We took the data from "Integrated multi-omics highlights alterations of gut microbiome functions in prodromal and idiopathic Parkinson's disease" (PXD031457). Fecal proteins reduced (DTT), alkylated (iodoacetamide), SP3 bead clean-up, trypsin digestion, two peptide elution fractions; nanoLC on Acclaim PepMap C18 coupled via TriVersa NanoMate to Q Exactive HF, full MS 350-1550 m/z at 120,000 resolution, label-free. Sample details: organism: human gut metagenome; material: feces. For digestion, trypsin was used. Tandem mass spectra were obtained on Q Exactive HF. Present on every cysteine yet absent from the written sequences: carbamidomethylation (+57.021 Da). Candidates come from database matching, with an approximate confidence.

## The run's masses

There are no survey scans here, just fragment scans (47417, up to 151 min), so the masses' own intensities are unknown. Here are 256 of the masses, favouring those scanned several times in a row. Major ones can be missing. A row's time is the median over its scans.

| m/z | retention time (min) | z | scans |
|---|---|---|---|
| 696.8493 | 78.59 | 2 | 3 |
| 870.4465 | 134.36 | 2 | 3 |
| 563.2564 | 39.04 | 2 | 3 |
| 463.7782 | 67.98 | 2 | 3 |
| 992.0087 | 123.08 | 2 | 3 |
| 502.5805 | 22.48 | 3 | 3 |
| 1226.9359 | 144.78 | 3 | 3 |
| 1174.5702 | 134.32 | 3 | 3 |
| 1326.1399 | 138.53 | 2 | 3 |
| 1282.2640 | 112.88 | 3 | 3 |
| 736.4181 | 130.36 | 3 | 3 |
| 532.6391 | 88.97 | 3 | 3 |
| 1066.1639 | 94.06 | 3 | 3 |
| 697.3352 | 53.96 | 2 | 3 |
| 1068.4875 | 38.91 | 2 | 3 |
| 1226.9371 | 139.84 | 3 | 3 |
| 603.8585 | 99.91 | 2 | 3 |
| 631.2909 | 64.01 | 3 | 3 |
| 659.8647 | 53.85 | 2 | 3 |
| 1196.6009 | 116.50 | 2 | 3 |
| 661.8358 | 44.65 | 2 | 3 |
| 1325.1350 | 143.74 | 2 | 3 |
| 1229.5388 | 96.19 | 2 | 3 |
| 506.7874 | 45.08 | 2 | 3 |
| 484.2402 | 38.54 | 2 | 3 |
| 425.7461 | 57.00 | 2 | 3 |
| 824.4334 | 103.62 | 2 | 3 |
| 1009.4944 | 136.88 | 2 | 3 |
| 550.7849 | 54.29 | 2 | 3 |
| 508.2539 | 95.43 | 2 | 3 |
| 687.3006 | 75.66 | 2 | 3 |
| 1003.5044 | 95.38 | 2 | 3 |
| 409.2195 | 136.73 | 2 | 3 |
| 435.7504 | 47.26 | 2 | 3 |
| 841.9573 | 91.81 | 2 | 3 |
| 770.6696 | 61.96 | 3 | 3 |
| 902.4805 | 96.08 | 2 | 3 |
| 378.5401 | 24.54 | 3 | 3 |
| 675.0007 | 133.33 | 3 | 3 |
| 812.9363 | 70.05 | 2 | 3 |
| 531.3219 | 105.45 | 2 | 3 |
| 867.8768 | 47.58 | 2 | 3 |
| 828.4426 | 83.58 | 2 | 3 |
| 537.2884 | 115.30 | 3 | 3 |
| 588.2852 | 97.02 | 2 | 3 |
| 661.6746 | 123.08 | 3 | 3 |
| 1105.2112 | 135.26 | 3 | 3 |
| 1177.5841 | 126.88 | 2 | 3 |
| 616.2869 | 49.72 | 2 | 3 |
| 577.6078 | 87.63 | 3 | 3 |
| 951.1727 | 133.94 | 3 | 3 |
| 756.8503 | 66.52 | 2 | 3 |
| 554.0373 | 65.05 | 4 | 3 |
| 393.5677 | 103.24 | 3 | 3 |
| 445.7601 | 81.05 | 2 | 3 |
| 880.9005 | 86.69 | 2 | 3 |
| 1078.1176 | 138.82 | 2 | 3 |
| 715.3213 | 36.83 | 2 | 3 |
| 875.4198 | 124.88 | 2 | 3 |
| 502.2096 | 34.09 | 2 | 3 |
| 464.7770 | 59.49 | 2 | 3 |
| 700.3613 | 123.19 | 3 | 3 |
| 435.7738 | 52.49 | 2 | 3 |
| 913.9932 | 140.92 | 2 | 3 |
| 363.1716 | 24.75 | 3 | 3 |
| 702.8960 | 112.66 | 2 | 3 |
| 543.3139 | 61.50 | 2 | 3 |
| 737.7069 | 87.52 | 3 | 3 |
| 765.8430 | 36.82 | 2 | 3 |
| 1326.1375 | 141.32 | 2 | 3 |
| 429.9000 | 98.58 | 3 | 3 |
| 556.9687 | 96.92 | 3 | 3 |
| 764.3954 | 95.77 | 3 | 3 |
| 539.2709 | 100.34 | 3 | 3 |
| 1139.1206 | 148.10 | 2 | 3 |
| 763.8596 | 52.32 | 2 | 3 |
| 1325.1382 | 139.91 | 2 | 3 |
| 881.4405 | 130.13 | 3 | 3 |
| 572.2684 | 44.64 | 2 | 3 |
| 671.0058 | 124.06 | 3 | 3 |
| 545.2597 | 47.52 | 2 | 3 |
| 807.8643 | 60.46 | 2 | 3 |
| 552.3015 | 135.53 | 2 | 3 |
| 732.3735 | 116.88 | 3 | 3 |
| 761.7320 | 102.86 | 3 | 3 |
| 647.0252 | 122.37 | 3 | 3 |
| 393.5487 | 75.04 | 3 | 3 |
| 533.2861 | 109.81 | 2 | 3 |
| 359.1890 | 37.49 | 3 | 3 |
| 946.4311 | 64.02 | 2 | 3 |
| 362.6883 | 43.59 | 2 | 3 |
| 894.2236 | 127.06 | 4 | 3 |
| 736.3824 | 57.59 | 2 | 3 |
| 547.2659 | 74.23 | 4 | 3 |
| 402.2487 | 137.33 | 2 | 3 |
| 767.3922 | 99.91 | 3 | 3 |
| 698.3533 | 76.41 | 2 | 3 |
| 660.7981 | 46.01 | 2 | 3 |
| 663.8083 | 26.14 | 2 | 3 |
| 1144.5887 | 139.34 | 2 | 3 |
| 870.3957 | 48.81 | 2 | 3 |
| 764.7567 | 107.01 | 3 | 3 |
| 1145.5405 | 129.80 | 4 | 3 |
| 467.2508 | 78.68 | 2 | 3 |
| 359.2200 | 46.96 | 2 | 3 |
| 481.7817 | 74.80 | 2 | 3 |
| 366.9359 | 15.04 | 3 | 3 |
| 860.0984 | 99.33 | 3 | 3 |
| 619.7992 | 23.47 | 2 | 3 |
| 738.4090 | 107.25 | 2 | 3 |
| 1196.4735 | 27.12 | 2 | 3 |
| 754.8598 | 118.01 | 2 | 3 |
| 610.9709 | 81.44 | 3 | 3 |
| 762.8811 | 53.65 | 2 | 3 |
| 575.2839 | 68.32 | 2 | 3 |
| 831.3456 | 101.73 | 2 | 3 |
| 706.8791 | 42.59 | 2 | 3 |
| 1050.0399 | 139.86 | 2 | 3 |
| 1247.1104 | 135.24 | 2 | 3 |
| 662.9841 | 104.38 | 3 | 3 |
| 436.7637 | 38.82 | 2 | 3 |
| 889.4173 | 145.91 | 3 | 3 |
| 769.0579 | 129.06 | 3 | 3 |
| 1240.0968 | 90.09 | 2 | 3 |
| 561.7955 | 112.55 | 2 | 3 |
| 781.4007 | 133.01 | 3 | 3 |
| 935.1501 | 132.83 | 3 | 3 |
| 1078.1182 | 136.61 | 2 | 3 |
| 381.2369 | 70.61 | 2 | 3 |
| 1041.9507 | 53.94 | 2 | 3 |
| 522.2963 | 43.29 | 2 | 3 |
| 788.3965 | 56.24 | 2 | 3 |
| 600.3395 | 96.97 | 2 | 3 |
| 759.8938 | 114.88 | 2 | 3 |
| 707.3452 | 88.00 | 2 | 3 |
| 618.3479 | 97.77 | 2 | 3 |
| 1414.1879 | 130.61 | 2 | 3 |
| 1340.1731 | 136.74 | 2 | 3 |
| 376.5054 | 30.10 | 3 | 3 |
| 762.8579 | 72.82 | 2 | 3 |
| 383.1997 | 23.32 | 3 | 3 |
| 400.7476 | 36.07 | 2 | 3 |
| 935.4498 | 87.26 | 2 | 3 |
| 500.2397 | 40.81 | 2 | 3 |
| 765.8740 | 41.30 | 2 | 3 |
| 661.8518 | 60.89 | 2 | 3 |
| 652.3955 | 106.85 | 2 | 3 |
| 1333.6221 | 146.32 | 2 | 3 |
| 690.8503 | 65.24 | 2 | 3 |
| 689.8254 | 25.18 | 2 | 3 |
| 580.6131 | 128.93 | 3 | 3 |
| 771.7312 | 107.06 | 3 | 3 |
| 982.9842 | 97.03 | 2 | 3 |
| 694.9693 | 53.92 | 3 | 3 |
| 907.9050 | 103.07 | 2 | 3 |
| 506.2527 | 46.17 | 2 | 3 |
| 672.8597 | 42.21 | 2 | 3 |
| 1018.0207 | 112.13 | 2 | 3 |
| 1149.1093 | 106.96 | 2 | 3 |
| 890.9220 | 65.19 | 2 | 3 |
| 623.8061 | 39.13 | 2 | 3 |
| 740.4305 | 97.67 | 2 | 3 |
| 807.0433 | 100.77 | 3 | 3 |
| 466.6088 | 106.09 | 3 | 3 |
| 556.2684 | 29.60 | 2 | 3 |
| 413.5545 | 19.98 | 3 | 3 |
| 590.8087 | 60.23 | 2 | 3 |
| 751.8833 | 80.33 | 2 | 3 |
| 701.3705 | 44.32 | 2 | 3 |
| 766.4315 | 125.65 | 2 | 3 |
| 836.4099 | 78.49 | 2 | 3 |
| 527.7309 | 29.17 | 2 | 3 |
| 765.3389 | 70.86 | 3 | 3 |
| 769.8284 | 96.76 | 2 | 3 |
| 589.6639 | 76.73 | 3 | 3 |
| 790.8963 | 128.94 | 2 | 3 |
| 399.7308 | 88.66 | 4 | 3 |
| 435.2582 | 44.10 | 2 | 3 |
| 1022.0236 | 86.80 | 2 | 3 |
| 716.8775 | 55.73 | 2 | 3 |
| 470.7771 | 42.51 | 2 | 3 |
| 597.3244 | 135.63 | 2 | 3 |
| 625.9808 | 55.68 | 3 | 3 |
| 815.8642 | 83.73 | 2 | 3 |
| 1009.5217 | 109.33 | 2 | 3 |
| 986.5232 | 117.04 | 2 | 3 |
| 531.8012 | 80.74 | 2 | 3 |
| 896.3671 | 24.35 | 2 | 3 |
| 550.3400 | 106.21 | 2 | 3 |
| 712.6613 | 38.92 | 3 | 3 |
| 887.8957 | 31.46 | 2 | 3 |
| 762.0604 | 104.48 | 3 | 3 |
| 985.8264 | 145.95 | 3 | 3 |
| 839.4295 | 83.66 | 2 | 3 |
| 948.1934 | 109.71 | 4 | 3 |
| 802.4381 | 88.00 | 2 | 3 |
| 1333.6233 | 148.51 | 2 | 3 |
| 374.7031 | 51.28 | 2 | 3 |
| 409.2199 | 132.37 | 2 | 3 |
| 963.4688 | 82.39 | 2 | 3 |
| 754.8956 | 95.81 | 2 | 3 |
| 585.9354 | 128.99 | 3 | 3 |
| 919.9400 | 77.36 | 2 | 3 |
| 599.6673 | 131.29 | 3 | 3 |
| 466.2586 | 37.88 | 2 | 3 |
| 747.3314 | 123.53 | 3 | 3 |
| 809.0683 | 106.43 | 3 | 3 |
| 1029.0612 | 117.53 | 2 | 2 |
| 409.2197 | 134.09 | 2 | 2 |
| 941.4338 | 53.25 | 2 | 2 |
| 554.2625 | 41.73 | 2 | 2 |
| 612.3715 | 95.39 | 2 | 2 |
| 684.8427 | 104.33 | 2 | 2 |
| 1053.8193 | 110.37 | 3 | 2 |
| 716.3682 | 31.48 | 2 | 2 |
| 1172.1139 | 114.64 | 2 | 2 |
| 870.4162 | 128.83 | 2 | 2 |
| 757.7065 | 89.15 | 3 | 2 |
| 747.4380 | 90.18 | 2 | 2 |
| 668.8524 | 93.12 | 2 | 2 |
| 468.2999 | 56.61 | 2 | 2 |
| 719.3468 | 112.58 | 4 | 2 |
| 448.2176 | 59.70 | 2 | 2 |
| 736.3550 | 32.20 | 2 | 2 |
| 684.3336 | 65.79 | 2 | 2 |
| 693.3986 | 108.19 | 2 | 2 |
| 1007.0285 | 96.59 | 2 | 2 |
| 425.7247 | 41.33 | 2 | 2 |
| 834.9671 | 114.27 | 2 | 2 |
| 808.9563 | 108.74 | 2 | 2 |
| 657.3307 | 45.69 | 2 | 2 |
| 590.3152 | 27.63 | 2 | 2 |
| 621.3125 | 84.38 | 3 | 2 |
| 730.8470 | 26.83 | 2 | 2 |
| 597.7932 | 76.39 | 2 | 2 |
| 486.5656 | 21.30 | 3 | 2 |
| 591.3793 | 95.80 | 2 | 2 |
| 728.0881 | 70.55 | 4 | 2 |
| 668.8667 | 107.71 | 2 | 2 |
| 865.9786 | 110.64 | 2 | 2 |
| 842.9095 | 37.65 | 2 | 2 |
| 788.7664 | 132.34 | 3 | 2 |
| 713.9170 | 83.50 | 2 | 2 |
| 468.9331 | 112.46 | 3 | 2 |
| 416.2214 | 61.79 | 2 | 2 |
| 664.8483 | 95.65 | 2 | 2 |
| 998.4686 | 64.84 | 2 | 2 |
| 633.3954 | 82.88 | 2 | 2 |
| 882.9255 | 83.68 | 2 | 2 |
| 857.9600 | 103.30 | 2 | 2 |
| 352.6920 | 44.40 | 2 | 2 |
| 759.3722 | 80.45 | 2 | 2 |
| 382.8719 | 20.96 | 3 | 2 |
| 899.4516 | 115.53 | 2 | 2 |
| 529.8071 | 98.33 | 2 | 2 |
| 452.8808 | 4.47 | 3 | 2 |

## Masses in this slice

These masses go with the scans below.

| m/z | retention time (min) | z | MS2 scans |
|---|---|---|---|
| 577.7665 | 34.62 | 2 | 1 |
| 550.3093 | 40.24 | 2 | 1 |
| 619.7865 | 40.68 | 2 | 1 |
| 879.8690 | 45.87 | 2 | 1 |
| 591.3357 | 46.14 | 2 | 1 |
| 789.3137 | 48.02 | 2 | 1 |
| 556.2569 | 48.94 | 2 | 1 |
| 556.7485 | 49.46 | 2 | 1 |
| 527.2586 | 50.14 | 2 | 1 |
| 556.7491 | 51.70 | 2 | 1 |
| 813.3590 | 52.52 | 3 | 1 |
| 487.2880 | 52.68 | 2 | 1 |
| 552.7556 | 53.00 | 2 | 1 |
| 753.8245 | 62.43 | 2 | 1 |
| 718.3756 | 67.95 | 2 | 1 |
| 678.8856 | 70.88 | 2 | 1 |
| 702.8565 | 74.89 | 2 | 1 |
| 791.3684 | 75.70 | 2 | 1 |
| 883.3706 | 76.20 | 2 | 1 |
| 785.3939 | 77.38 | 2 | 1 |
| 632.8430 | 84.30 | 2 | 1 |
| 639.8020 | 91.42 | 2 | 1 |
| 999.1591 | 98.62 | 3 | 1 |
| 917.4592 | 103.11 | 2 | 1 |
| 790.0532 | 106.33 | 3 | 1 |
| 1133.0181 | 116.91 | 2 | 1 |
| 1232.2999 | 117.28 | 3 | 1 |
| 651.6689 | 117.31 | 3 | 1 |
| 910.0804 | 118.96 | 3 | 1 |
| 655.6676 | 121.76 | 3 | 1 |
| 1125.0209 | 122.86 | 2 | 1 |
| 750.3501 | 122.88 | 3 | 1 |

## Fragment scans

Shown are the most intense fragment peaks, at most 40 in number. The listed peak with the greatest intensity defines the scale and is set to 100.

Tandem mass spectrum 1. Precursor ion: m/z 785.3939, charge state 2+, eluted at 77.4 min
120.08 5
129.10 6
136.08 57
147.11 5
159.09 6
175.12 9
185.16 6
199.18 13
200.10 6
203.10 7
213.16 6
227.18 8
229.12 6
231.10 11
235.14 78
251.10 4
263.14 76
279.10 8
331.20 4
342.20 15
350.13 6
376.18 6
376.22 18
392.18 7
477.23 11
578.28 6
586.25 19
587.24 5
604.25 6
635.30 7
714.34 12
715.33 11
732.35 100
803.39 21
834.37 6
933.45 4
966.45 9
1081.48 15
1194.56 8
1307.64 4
Interpreted peaks: none made
Candidate sequences: no confident match

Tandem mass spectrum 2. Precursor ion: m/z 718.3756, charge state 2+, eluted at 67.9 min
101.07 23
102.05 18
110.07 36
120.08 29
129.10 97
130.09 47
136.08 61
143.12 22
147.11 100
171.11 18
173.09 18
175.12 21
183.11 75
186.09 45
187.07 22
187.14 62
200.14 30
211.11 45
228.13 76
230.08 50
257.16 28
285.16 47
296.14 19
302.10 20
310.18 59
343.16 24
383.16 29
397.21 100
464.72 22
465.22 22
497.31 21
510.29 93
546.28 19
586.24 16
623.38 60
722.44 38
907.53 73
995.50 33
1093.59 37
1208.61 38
Interpreted peaks:
mz,ion
147.11,y1 +K
310.18,y2 +Y
397.21,y3 +S
510.29,y4 +L
623.38,y5 +I
722.44,y6 +V
907.53,y8 +GQ
1093.59,y10 +GE
1208.61,y11 +D
228.13,b2 +LN
343.16,b3 +D
586.24,b6 +GEG
129.10,y1-H2O
130.09,y1-NH3
211.11,b2-NH3
383.16,b4-NH3
200.14,a2
186.09,int(GQ)
187.07,int(GE)
230.08,int(ND)
285.16,int(GQV)
302.10,int(DGE)
101.07,Q immonium
102.05,E immonium
136.08,Y immonium
Candidate sequences:
#1 LNDGEGQVILSYK 0.99

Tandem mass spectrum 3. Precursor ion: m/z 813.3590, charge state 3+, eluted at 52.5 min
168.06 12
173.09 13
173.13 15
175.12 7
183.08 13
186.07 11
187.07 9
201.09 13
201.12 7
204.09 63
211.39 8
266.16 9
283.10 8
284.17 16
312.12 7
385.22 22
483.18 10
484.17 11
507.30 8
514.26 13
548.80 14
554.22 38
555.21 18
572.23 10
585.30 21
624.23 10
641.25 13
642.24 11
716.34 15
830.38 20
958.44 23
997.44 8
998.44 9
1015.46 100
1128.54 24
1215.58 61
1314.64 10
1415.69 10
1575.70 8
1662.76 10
Interpreted peaks: none made
Candidate sequences: unknown

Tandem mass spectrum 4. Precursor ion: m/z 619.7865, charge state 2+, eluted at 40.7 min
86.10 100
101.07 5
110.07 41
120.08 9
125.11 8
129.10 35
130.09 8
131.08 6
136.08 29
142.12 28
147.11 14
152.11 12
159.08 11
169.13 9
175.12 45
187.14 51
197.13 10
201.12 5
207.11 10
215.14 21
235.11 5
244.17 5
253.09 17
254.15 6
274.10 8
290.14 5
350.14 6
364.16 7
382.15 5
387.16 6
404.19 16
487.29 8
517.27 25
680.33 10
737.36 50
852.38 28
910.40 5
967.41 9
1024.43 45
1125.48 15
Interpreted peaks:
mz,ion
175.12,y1 +R
290.14,y2 +D
404.19,y3 +N
517.27,y4 +I
680.33,y5 +Y
737.36,y6 +G
852.38,y7 +D
967.41,y8 +D
1024.43,y9 +G
1125.48,y10 +T
215.14,b2 +LT
387.16,y3-NH3
197.13,b2-H2O
254.15,b3-H2O
187.14,a2
244.17,a3
131.08,int(TG-CO)
159.08,int(TG)
274.10,int(TGD)
86.10,L/I immonium
136.08,Y immonium
Candidate sequences:
#1 LTGDDGYINDR 0.99

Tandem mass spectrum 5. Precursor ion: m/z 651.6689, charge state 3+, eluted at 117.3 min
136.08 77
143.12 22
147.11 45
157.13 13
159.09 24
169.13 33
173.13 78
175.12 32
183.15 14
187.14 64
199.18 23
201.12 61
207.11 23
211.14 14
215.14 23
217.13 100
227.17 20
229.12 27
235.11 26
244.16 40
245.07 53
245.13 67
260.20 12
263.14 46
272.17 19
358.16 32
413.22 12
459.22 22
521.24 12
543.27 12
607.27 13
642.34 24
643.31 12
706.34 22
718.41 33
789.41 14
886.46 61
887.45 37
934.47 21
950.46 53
Interpreted peaks:
mz,ion
147.11,y1 +K
244.16,y2 +P
607.27,y5 +SEM[Oxidation]
706.34,y6 +V
950.46,y8 +PF
245.13,b2 +LM
521.24,b4 +EF
543.27,y5-CH4SO
642.34,y6-CH4SO
789.41,y7-CH4SO
886.46,y8-CH4SO
217.13,a2
Candidate sequences:
#1 LMEFLGNVVPFVSEM[Oxidation]PK 0.90

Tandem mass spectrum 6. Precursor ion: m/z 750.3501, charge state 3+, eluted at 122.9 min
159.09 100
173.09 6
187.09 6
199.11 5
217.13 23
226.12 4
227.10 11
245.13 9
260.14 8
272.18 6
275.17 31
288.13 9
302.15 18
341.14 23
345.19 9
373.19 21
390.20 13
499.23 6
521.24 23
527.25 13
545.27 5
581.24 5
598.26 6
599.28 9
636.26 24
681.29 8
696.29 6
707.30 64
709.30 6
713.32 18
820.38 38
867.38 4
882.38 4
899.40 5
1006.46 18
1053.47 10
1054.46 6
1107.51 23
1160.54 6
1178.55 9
Interpreted peaks:
mz,ion
275.17,y3 +GAK
390.20,y4 +D
521.24,y5 +M
636.26,y6 +D
707.30,y7 +A
820.38,y8 +L
1006.46,y9 +W
1107.51,y10 +T
1178.55,y11 +A
173.09,b2 +AT
545.27,b6
187.09,y4-NH3 2+
1160.54,y11-H2O
1053.47,b10-H2O
1054.46,b10-NH3
199.11,int(TP)
217.13,int(PF-CO)
226.12,int(GAP)
227.10,int(PE)
245.13,int(PF)
260.14,int(TW-CO)
288.13,int(TW)
302.15,int(PFG)
341.14,int(PEN)
373.19,int(PFGA)
598.26,int(PENWA)
599.28,int(PFGAPE)
159.09,W immonium
Candidate sequences:
#1 ATPFGAPENWATWLADMDGAK 0.99

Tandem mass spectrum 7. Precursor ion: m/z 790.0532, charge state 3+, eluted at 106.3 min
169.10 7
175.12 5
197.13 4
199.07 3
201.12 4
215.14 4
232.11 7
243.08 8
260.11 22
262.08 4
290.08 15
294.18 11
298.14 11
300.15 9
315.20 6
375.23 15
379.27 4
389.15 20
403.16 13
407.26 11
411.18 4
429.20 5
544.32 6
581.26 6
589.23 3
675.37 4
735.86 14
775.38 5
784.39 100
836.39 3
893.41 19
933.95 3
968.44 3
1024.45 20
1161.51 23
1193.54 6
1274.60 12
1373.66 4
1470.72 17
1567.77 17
Interpreted peaks:
mz,ion
175.12,y1 +R
375.23,y3 +IS
836.39,y7
893.41,y8 +G
1024.45,y9 +M
1161.51,y10 +H
581.26,y10 2+
1274.60,y11 +L
1373.66,y12 +V
1470.72,y13 +P
735.86,y13 2+
1567.77,y14 +P
784.39,y14 2+
933.95,y17 2+ +ADI
260.11,b2 +VC
389.15,b3 +E
775.38,y14-H2O 2+
232.11,a2
197.13,int(PV)
201.12,int(IS)
262.08,int(CE-CO)
290.08,int(CE)
294.18,int(PPV)
300.15,int(LAD)
403.16,int(CEL)
407.26,int(IPPV)
429.20,int(ELAD)
544.32,int(PPVLH)
675.37,int(PPVLHM)
Candidate sequences:
#1 VCELADIPPVLHMGSCVDISR 0.99

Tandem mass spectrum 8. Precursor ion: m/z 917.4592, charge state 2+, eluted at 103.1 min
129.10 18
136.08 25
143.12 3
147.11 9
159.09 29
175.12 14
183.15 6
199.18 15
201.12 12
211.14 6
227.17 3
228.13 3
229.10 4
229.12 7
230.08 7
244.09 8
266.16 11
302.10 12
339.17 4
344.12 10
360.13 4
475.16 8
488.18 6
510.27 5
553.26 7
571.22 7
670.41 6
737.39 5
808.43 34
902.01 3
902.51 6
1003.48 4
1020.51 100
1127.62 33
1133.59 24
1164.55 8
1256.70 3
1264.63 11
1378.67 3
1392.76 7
Interpreted peaks:
mz,ion
175.12,y1 +R
510.27,y4 +FTS
737.39,y6 +NL
808.43,y7 +A
1020.51,y9 +PD
1133.59,y10 +L
1264.63,y11 +M
1378.67,y12 +N
227.17,b2 +LI
1003.48,y9-NH3
553.26,b5-NH3
199.18,a2
183.15,int(LP-CO)
201.12,int(ID-CO)
211.14,int(LP)
228.13,int(NL)
229.12,int(ID)
230.08,int(DN)
344.12,int(DNN)
360.13,int(NNM)
475.16,int(DNNM)
Candidate sequences:
#1 LIDNNMLPDANLFTSR 0.50
#2 LIDNNMLPDANIFTSR 0.50

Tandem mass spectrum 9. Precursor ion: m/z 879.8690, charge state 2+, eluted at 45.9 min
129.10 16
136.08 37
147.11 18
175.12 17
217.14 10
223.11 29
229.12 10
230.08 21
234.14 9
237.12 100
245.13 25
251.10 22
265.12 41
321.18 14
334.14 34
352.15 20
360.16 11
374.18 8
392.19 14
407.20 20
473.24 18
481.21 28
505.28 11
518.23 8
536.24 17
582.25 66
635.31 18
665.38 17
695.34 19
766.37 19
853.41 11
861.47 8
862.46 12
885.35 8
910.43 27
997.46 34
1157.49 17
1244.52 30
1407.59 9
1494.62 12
Interpreted peaks:
mz,ion
147.11,y1 +K
234.14,y2 +S
321.18,y3 +S
481.21,y4 +C
582.25,y5 +T
695.34,y6 +I
766.37,y7 +A
853.41,y8 +S
910.43,y9 +G
997.46,y10 +S
1157.49,y11 +C
1244.52,y12 +S
1407.59,y13 +Y
1494.62,y14 +S
265.12,b2 +TY
352.15,b3 +S
129.10,y1-H2O
334.14,b3-H2O
237.12,a2
223.11,int(YS-CO)
251.10,int(YS)
136.08,Y immonium
Candidate sequences:
#1 TYSYSCSGSAITCSSK 0.99

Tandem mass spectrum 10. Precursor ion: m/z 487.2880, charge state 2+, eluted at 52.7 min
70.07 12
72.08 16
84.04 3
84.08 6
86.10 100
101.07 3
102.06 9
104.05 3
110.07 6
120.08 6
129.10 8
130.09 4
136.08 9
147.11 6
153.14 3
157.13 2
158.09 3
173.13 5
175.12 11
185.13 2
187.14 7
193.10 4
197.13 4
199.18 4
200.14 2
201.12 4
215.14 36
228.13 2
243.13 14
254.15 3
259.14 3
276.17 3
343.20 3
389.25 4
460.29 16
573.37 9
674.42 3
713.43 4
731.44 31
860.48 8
Interpreted peaks:
mz,ion
175.12,y1 +R
276.17,y2 +T
389.25,y3 +L
460.29,y4 +A
573.37,y5 +I
674.42,y6 +T
731.44,y7 +G
860.48,y8 +E
243.13,b2 +LE
158.09,y1-NH3
259.14,y2-NH3
713.43,y7-H2O
215.14,a2
157.13,int(IA-CO)
185.13,int(IA)
343.20,int(GTIA)
84.04,E-H2O immonium
86.10,L/I immonium
102.06,E immonium
Candidate sequences:
#1 LEGTIALTR 0.99

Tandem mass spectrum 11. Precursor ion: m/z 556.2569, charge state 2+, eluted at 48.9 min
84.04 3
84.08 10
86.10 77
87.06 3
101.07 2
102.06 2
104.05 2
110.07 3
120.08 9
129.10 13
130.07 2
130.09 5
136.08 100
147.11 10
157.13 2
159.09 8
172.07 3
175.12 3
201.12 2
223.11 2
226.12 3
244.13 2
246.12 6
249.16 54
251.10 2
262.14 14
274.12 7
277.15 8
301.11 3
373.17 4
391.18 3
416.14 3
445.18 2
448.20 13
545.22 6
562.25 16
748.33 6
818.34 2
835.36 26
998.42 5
Interpreted peaks:
mz,ion
147.11,y1 +K
262.14,y2 +D
391.18,y3 +E
448.20,y4 +G
562.25,y5 +N
748.33,y6 +W
835.36,y7 +S
998.42,y8 +Y
277.15,b2 +LY
129.10,y1-H2O
130.09,y1-NH3
244.13,y2-H2O
373.17,y3-H2O
545.22,y5-NH3
818.34,y7-NH3
249.16,a2
172.07,int(NG)
223.11,int(YS-CO)
246.12,int(SW-CO)
251.10,int(YS)
274.12,int(SW)
301.11,int(NGE)
445.18,int(SWNG)
84.04,E-H2O immonium
84.08,K-NH3 immonium
86.10,L/I immonium
87.06,N immonium
102.06,E immonium
136.08,Y immonium
159.09,W immonium
Candidate sequences:
#1 LYSWNGEDK 0.99

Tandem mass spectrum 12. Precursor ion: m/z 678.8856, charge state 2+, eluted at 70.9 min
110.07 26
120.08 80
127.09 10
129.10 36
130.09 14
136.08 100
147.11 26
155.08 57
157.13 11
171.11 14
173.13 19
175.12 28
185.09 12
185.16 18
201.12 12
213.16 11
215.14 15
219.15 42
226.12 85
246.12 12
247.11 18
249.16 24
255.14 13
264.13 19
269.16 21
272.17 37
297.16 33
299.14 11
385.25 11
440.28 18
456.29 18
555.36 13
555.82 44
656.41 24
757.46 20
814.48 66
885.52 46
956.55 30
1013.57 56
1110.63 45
Interpreted peaks:
mz,ion
175.12,y1 +R
272.17,y2 +P
385.25,y3 +I
456.29,y4 +A
555.36,y5 +V
656.41,y6 +T
757.46,y7 +T
814.48,y8 +G
885.52,y9 +A
956.55,y10 +A
1013.57,y11 +G
1110.63,y12 +P
555.82,y12 2+
255.14,y2-NH3
219.15,a2
127.09,int(PG-CO)
155.08,int(PG)
171.11,int(VA)
173.13,int(TV-CO)
201.12,int(TV)
226.12,int(PGA)
297.16,int(PGAA)
120.08,F immonium
Candidate sequences:
#1 FVPGAAGTTVAIPR 0.99

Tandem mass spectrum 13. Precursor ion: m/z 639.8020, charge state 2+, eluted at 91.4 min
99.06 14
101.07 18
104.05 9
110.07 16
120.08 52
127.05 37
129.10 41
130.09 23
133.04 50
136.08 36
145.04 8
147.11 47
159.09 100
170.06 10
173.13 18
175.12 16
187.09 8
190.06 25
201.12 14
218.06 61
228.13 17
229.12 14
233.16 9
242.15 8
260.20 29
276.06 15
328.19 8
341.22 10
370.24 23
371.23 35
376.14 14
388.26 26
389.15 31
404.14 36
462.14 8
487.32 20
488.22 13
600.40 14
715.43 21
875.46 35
Interpreted peaks:
mz,ion
147.11,y1 +K
260.20,y2 +L
388.26,y3 +Q
487.32,y4 +V
600.40,y5 +L
715.43,y6 +D
875.46,y7 +C
218.06,b2 +CG
404.14,b3 +W
129.10,y1-H2O
130.09,y1-NH3
370.24,y3-H2O
371.23,y3-NH3
133.04,a1
190.06,a2
376.14,a3
201.12,int(DL-CO)
228.13,int(VQ)
229.12,int(DL)
242.15,int(QL)
276.06,int(CD)
328.19,int(DLV)
341.22,int(LVQ)
389.15,int(CDL)
488.22,int(CDLV)
101.07,Q immonium
159.09,W immonium
Candidate sequences:
#1 CGWCDLVQLK 0.99

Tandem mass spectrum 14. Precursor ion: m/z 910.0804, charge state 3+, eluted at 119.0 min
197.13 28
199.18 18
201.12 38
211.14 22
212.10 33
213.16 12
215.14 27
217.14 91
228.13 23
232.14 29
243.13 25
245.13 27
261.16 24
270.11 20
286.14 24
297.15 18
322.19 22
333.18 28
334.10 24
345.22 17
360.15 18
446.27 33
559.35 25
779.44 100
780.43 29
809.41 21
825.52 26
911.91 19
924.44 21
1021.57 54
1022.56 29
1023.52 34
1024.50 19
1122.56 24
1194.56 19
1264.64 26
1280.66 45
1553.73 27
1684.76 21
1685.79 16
Interpreted peaks:
mz,ion
232.14,y2 +GR
333.18,y3 +T
446.27,y4 +L
559.35,y5 +L
779.44,y7 +GY
1021.57,y9 +LE
1264.64,y11 +GW
1553.73,y13 +CE
1684.76,y14 +M
245.13,b2 +IM
360.15,b3 +D
217.14,a2
334.10,int(MDS)
Candidate sequences:
#1 IMDSMLSEHMCEGWLEGYLLTGR 0.90

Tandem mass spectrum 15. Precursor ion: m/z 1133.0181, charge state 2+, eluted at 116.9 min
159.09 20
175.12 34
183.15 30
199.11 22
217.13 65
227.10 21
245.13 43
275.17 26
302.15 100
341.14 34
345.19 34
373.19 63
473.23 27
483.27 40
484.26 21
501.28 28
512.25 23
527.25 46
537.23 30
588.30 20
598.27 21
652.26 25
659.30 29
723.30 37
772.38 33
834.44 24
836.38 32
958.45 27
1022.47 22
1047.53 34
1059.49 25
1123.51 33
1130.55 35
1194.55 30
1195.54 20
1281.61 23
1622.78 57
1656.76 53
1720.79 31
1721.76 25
Compared with scan 6, this peptide measures about 15.99 Da heavier. Recurring here: scan 6's y3. Moved by the same mass: scan 6's y5 to 537.23, y6 to 652.26, y7 to 723.30, y8 to 836.38, y9 to 1022.47.
Interpreted peaks:
mz,ion
275.17,y3 +GAK
537.23,y5 +M[Oxidation]D
652.26,y6 +D
723.30,y7 +A
836.38,y8 +L
1022.47,y9 +W
1123.51,y10 +T
1194.55,y11 +A
1720.79,y15
473.23,y5-CH4SO
772.38,y8-CH4SO
1130.55,y11-CH4SO
527.25,b6-H2O
302.15,int(PFG)
373.19,int(PFGA)
159.09,W immonium
Candidate sequences:
#1 ATPFGAPENWATWLADM[Oxidation]DGAK 0.90

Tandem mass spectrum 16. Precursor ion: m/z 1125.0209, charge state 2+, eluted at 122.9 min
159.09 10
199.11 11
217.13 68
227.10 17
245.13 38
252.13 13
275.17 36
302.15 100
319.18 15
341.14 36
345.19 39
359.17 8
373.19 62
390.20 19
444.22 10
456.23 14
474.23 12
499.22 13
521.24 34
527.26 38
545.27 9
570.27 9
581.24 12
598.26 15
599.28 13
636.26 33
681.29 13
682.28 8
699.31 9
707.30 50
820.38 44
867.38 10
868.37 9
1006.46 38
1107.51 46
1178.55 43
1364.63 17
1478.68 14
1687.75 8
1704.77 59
The same neutral mass as scan 6, at another charge and at about the same time. The peaks in common include scan 6's y4, y5, y6, y7, y8, y9, y10 and y11.
Interpreted peaks:
mz,ion
275.17,y3 +GAK
390.20,y4 +D
521.24,y5 +M
636.26,y6 +D
707.30,y7 +A
820.38,y8 +L
1006.46,y9 +W
1107.51,y10 +T
1178.55,y11 +A
1364.63,y12 +W
1478.68,y13 +N
1704.77,y15 +PE
474.23,b5
545.27,b6 +A
1687.75,y15-NH3
252.13,b3-H2O
456.23,b5-H2O
527.26,b6-H2O
199.11,int(TP)
217.13,int(PF-CO)
227.10,int(PE)
245.13,int(PF)
302.15,int(PFG)
341.14,int(PEN)
359.17,int(WAT)
373.19,int(PFGA)
598.26,int(PENWA)
699.31,int(PENWAT)
159.09,W immonium
Candidate sequences:
#1 ATPFGAPENWATWLADMDGAK 0.99

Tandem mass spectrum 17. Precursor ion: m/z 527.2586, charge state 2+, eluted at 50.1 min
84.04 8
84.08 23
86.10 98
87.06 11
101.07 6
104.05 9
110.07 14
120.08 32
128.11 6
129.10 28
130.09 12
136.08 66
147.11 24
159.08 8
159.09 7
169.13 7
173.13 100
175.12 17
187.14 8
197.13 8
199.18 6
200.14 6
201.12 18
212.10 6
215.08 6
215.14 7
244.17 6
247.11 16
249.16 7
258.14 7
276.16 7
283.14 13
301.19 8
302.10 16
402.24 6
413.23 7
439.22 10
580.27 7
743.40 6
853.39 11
Interpreted peaks:
mz,ion
147.11,y1 +K
276.16,y2 +E
439.22,y3 +Y
853.39,y7
201.12,b2 +SL
129.10,y1-H2O
130.09,y1-NH3
258.14,y2-H2O
173.13,a2
302.10,int(DAD)
84.04,E-H2O immonium
84.08,K-NH3 immonium
86.10,L/I immonium
136.08,Y immonium
Candidate sequences:
#1 SLDADLYEK 0.99

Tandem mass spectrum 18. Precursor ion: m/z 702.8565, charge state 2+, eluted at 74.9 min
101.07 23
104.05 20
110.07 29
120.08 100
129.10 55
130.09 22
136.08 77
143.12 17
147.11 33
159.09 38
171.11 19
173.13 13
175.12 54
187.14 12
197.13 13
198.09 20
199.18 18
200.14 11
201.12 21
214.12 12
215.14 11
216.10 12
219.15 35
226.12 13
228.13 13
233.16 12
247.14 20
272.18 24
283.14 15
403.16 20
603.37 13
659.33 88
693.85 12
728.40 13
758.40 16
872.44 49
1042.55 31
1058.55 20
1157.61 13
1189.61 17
Interpreted peaks:
mz,ion
175.12,y1 +R
659.33,y5
758.40,y6 +V
872.44,y7 +N
1042.55,y9 +GI
1189.61,y10 +F
216.10,b2 +QS
198.09,b2-H2O
403.16,b4-NH3
101.07,a1
693.85,precursor-H2O 2+
143.12,int(GI-CO)
171.11,int(GI)
197.13,int(VP)
200.14,int(IN-CO)
214.12,int(NV)
226.12,int(PQ)
228.13,int(IN)
104.05,M immonium
120.08,F immonium
Candidate sequences:
#1 QSFGINVPQQMR 0.99

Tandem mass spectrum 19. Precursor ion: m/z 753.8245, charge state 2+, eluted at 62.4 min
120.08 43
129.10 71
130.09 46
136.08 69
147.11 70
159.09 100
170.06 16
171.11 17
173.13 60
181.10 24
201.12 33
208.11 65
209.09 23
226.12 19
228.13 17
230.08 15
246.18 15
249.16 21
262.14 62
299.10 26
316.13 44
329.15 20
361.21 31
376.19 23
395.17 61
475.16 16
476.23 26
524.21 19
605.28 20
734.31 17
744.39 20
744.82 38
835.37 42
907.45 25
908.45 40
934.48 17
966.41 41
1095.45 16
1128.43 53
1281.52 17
Interpreted peaks:
mz,ion
147.11,y1 +K
262.14,y2 +D
361.21,y3 +V
476.23,y4 +D
605.28,y5 +E
734.31,y6 +E
835.37,y7 +T
966.41,y8 +M
1095.45,y9 +E
1281.52,y10 +W
226.12,b2 +QP
129.10,y1-H2O
130.09,y1-NH3
208.11,b2-H2O
209.09,b2-NH3
395.17,b3-NH3
524.21,b4-NH3
1128.43,b9-H2O
744.82,precursor-H2O 2+
316.13,int(WE)
475.16,int(TEED)
159.09,W immonium
Candidate sequences:
#1 QPWEMTEEDVDK 0.99

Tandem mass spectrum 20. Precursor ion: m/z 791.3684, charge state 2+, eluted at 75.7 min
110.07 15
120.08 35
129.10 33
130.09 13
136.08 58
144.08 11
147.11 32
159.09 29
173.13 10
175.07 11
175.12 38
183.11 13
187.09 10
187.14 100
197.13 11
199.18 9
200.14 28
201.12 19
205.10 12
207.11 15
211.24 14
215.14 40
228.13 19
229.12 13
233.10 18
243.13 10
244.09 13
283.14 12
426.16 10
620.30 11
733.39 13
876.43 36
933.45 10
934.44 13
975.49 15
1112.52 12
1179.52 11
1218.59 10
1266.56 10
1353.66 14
Interpreted peaks:
mz,ion
147.11,y1 +K
620.30,y5
733.39,y6 +I
1179.52,y10
1266.56,y11 +S
215.14,b2 +TL
129.10,y1-H2O
130.09,y1-NH3
197.13,b2-H2O
187.14,a2
Candidate sequences:
#1 TLTSSDEDIDNLMK 0.90

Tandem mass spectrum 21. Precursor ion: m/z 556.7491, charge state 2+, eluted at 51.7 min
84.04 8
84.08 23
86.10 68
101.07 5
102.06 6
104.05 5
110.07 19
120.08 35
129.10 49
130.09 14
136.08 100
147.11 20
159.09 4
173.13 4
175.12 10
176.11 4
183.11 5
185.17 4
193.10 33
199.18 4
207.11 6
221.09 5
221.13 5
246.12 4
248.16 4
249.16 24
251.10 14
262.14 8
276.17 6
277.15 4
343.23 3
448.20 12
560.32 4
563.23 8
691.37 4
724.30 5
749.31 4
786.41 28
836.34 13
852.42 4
Compared with scan 11, this peptide measures about 0.98 Da heavier. Shared peaks include scan 11's b2, y1, y2 and y4. Shifted by that mass: scan 11's y5 to 563.23, y6 to 749.31, y7 to 836.34.
Interpreted peaks:
mz,ion
147.11,y1 +K
262.14,y2 +D
448.20,y4 +GE
563.23,y5 +N[Deamidated]
749.31,y6 +W
836.34,y7 +S
277.15,b2 +LY
129.10,y1-H2O
130.09,y1-NH3
249.16,a2
251.10,int(YS)
84.04,E-H2O immonium
84.08,K-NH3 immonium
86.10,L/I immonium
102.06,E immonium
136.08,Y immonium
159.09,W immonium
Candidate sequences:
#1 LYSWN[Deamidated]GEDK 0.99

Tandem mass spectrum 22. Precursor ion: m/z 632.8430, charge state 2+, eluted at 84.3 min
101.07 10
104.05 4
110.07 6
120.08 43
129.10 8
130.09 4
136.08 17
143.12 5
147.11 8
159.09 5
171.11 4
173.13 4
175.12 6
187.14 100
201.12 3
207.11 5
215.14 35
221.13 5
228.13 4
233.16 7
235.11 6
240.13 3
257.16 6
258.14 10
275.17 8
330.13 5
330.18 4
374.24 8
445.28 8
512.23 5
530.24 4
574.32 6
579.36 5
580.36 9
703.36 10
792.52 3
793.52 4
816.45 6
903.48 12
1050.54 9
Interpreted peaks:
mz,ion
147.11,y1 +K
275.17,y2 +Q
374.24,y3 +V
445.28,y4 +A
574.32,y5 +E
703.36,y6 +E
816.45,y7 +I
903.48,y8 +S
1050.54,y9 +F
215.14,b2 +TL
129.10,y1-H2O
130.09,y1-NH3
257.16,y2-H2O
258.14,y2-NH3
187.14,a2
143.12,int(AV-CO)
171.11,int(AV)
173.13,int(SI-CO)
201.12,int(SI)
207.11,int(FS-CO)
228.13,int(VQ)
235.11,int(FS)
330.13,int(EEA)
101.07,Q immonium
120.08,F immonium
Candidate sequences:
#1 TLFSIEEAVQK 0.99

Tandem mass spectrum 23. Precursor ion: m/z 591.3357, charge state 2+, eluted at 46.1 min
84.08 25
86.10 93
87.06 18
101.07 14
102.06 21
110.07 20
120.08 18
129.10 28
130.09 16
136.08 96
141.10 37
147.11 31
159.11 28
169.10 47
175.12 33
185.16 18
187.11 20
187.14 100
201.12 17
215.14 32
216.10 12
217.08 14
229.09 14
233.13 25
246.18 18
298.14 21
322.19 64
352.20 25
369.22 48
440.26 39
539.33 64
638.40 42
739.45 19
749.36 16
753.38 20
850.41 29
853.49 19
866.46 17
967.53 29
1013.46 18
Interpreted peaks:
mz,ion
175.12,y1 +R
369.22,y3 +PP
440.26,y4 +A
539.33,y5 +V
638.40,y6 +V
739.45,y7 +T
853.49,y8 +N
967.53,y9 +N
215.14,b2 +TL
352.20,y3-NH3
187.14,a2
141.10,int(AP-CO)
169.10,int(AP)
201.12,int(TV)
216.10,int(NT)
229.09,int(NN)
86.10,L/I immonium
87.06,N immonium
Candidate sequences:
#1 TLNNTVVAPPR 0.99

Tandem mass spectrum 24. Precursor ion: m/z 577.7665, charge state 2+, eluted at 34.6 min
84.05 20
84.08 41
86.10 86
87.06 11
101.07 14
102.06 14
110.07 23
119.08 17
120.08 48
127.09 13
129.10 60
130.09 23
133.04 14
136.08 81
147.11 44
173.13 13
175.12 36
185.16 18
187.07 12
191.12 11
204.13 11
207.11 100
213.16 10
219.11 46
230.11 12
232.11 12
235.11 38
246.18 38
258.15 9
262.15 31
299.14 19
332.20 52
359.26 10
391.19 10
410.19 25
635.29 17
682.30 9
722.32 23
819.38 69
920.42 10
Interpreted peaks:
mz,ion
175.12,y1 +R
635.29,y5
722.32,y6 +S
819.38,y7 +P
410.19,y7 2+
920.42,y8 +T
235.11,b2 +SF
207.11,a2
84.05,Q-NH3 immonium
87.06,N immonium
101.07,Q immonium
120.08,F immonium
Candidate sequences:
#1 SFTPSNQAM[Oxidation]R 0.80
#2 SFTPSNQSMR 0.05
#3 none of these 0.15

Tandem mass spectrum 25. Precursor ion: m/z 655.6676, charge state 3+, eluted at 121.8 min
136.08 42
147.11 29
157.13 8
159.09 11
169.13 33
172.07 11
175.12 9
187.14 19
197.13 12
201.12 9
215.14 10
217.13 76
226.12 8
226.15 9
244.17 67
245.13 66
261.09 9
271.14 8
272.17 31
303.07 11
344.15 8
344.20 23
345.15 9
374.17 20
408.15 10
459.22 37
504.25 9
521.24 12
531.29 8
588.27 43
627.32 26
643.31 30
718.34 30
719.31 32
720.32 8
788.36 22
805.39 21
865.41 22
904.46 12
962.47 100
Compared with scan 5, this peptide measures about 12.00 Da heavier. Recurring here: scan 5's b2, b4, y1 and y2. Moved by the same mass: scan 5's y6 to 718.34, y8 to 962.47.
Interpreted peaks:
mz,ion
147.11,y1 +K
244.17,y2 +P
504.25,y4 +EM
718.34,y6 +VS[Formyl]
865.41,y7 +F
962.47,y8 +P
245.13,b2 +LM
374.17,b3 +E
521.24,b4 +F
805.39,b7 +LGN
904.46,b8 +V
226.15,y2-H2O
788.36,b7-NH3
217.13,a2
169.13,int(VP-CO)
172.07,int(GN)
197.13,int(VP)
261.09,int(ME)
271.14,int(GNV)
344.20,int(VPF)
459.22,int(PFVS[Formyl])
588.27,int(PFVS[Formyl]E)
719.31,int(PFVS[Formyl]EM)
Candidate sequences:
#1 LMEFLGNVVPFVS[Formyl]EMPK 0.85
#2 none of these 0.15

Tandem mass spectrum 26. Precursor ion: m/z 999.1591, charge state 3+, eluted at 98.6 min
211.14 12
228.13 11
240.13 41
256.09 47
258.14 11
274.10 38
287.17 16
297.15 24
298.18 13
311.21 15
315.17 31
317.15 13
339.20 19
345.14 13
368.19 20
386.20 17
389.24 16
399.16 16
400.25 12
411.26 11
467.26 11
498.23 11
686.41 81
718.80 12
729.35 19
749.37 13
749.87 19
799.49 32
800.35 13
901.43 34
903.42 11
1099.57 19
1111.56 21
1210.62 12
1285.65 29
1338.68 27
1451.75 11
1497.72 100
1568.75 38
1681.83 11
Interpreted peaks:
mz,ion
389.24,y3 +IEK
686.41,y6 +PTV
799.49,y7 +L
400.25,y7 2+
274.10,b3 +GTD
345.14,b4 +A
258.14,y2-H2O
256.09,b3-H2O
317.15,a4
1497.72,precursor 2+
240.13,int(APA)
339.20,int(PAAV)
386.20,int(VQAS)
411.26,int(VLPT)
467.26,int(PAAVQ)
Candidate sequences:
#1 GTDAPAAVQASYDNDKTDEFVLPTVIEK at M+1 0.60
#2 none of these 0.40

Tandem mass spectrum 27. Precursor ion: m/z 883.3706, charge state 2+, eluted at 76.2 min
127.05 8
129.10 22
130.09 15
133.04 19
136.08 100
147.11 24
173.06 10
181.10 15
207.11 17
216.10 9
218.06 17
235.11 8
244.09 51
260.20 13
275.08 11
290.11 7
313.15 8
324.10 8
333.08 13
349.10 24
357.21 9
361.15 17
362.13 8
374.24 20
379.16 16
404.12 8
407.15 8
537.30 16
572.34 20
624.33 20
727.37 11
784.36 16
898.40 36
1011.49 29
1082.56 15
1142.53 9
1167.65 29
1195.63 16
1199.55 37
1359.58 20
Interpreted peaks:
mz,ion
147.11,y1 +K
260.20,y2 +L
374.24,y3 +N
537.30,y4 +Y
624.33,y5 +S
784.36,y6 +C
898.40,y7 +N
1011.49,y8 +L
1142.53,y9 +M
1199.55,y10 +G
1359.58,y11 +C
173.06,b2 +GD
244.09,b3 +A
407.15,b4 +Y
129.10,y1-H2O
130.09,y1-NH3
357.21,y3-NH3
216.10,a3
379.16,a4
207.11,int(AY-CO)
218.06,int(CG)
235.11,int(AY)
275.08,int(NC)
324.10,int(YC)
349.10,int(CGM)
133.04,C(cam) immonium
136.08,Y immonium
Candidate sequences:
#1 GDAYCGMLNCSYNLK 0.99

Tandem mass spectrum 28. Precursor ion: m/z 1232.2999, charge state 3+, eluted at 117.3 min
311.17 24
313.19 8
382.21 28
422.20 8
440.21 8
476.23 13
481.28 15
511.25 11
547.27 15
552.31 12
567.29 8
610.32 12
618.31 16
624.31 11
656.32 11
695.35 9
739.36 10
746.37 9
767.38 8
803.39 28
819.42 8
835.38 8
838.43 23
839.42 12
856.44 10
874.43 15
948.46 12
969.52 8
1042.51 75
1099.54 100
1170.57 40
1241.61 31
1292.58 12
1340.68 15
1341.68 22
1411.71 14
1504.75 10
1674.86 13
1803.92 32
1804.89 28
Interpreted peaks:
mz,ion
476.23,y4
547.27,y5 +A
618.31,y6 +A
746.37,y8 +GA
803.39,y9 +G
874.43,y10 +A
1042.51,y12 +PA
1099.54,y13 +G
1170.57,y14 +A
1241.61,y15 +A
1340.68,y16 +V
1411.71,y17 +A
656.32,b6
856.44,b8 +TV
969.52,b9 +L
1341.68,b12 +KDE
1504.75,b13 +Y
1674.86,b15 +GI
739.36,b7-H2O
838.43,b8-H2O
311.17,int(PAAA)
313.19,int(AAAV)
382.21,int(PAAAA)
481.28,int(PAAAAV)
Candidate sequences:
#1 EVNELATVLKDEYGIEPAAAAVAVAAGPAAGGAAAAEEK 0.99

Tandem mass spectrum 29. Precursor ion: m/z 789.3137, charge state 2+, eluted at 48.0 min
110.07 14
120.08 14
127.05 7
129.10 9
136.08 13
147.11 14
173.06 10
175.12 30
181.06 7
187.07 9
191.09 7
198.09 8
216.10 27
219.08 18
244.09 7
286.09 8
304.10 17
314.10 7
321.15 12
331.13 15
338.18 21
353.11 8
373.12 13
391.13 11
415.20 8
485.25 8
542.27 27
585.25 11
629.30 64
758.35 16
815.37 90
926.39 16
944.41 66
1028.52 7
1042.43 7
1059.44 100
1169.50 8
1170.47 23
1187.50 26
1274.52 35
Interpreted peaks:
mz,ion
175.12,y1 +R
338.18,y2 +Y
485.25,y3 +F
542.27,y4 +G
629.30,y5 +S
758.35,y6 +E
815.37,y7 +G
944.41,y8 +E
1059.44,y9 +D
1187.50,y10 +Q
1274.52,y11 +S
173.06,b2 +GD
304.10,b3 +M
391.13,b4 +S
321.15,y2-NH3
926.39,y8-H2O
1170.47,y10-NH3
585.25,y10-H2O 2+
286.09,b3-H2O
373.12,b4-H2O
187.07,int(EG)
191.09,int(MS-CO)
198.09,int(SQ-H2O)
216.10,int(SQ)
219.08,int(MS)
244.09,int(QD)
331.13,int(SQD)
120.08,F immonium
136.08,Y immonium
Candidate sequences:
#1 GDMSQDEGESGFYR 0.99

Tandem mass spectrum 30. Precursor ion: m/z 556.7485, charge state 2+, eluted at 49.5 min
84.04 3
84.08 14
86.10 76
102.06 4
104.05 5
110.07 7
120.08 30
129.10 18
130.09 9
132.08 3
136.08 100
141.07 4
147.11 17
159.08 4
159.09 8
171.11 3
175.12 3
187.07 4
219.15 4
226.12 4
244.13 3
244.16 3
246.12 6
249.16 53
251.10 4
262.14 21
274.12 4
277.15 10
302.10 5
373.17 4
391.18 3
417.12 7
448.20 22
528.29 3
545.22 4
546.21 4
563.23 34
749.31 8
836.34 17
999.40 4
The same precursor as scan 21, but 2 min earlier. Shared peaks include scan 21's b2, y1, y2, y4, y5, y6 and y7.
Interpreted peaks:
mz,ion
147.11,y1 +K
262.14,y2 +D
391.18,y3 +E
448.20,y4 +G
563.23,y5 +N[Deamidated]
749.31,y6 +W
836.34,y7 +S
999.40,y8 +Y
277.15,b2 +LY
129.10,y1-H2O
130.09,y1-NH3
244.13,y2-H2O
373.17,y3-H2O
545.22,y5-H2O
546.21,y5-NH3
249.16,a2
159.08,int(GE-CO)
187.07,int(GE)
246.12,int(SW-CO)
251.10,int(YS)
274.12,int(SW)
302.10,int(N[Deamidated]GE)
417.12,int(N[Deamidated]GED)
84.04,E-H2O immonium
84.08,K-NH3 immonium
86.10,L/I immonium
102.06,E immonium
136.08,Y immonium
159.09,W immonium
Candidate sequences:
#1 LYSWN[Deamidated]GEDK 0.99

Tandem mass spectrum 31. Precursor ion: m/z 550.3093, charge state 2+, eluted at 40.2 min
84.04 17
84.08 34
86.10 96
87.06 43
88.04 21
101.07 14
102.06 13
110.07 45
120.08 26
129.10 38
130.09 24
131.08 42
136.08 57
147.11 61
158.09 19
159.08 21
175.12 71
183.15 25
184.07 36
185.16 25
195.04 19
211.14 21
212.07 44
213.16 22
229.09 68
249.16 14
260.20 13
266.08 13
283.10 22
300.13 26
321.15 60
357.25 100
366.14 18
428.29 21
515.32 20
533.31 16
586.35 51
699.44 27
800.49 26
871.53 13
Interpreted peaks:
mz,ion
147.11,y1 +K
260.20,y2 +I
357.25,y3 +P
428.29,y4 +A
515.32,y5 +S
586.35,y6 +A
699.44,y7 +I
800.49,y8 +T
871.53,y9 +A
229.09,b2 +NN
300.13,b3 +A
129.10,y1-H2O
130.09,y1-NH3
249.16,y5-H2O 2+
212.07,b2-NH3
283.10,b3-NH3
87.06,a1
131.08,int(AS-CO)
159.08,int(AS)
183.15,int(PI-CO)
211.14,int(PI)
84.08,K-NH3 immonium
86.10,L/I immonium
Candidate sequences:
#1 NNATIASAPIK 0.99

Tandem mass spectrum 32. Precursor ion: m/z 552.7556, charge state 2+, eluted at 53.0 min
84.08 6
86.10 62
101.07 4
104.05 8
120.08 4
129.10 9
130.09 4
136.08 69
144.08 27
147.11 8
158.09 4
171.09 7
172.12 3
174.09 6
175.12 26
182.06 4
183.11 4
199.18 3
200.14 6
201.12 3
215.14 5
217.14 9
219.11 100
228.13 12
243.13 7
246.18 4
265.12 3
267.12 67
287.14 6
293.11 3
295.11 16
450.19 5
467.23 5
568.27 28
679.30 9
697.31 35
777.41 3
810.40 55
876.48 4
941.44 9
Interpreted peaks:
mz,ion
175.12,y1 +R
467.23,y3 +YE
568.27,y4 +T
697.31,y5 +E
810.40,y6 +I
941.44,y7 +M
295.11,b2 +YM
158.09,y1-NH3
287.14,y2-NH3
450.19,y3-NH3
679.30,y5-H2O
267.12,a2
215.14,int(IE-CO)
243.13,int(IE)
265.12,int(TY)
293.11,int(YE)
86.10,L/I immonium
104.05,M immonium
136.08,Y immonium
Candidate sequences:
#1 YMIETYER 0.99

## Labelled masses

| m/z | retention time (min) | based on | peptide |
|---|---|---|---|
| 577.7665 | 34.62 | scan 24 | SFTPSNQAM[Oxidation]R (uncertain) |
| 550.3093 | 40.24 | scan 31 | NNATIASAPIK |
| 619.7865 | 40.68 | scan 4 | LTGDDGYINDR |
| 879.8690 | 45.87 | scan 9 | TYSYSCSGSAITCSSK |
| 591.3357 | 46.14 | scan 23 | TLNNTVVAPPR |
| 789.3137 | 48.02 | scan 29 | GDMSQDEGESGFYR |
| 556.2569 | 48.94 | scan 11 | LYSWNGEDK |
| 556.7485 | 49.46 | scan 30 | LYSWN[Deamidated]GEDK |
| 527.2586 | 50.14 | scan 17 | SLDADLYEK |
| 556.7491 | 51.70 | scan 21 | LYSWN[Deamidated]GEDK |
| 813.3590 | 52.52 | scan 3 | unknown |
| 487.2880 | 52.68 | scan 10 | LEGTIALTR |
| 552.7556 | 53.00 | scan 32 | YMIETYER |
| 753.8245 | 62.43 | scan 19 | QPWEMTEEDVDK |
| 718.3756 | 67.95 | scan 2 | LNDGEGQVILSYK |
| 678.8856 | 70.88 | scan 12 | FVPGAAGTTVAIPR |
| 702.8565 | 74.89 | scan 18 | QSFGINVPQQMR |
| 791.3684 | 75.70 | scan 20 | TLTSSDEDIDNLMK |
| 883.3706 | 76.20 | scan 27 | GDAYCGMLNCSYNLK |
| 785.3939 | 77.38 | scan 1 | unknown |
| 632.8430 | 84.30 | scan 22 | TLFSIEEAVQK |
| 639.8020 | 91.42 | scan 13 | CGWCDLVQLK |
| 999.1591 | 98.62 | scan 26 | GTDAPAAVQASYDNDKTDEFVLPTVIEK at M+1 (uncertain) |
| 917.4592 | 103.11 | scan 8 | LIDNNMLPDANLFTSR (I or L uncertain) |
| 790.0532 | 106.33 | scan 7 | VCELADIPPVLHMGSCVDISR |
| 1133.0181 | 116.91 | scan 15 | ATPFGAPENWATWLADM[Oxidation]DGAK |
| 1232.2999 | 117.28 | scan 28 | EVNELATVLKDEYGIEPAAAAVAVAAGPAAGGAAAAEEK |
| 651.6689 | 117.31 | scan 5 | LMEFLGNVVPFVSEM[Oxidation]PK |
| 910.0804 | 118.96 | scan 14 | IMDSMLSEHMCEGWLEGYLLTGR |
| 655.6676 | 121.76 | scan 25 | LMEFLGNVVPFVS[Formyl]EMPK |
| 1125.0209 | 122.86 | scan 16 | ATPFGAPENWATWLADMDGAK |
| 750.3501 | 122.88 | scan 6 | ATPFGAPENWATWLADMDGAK |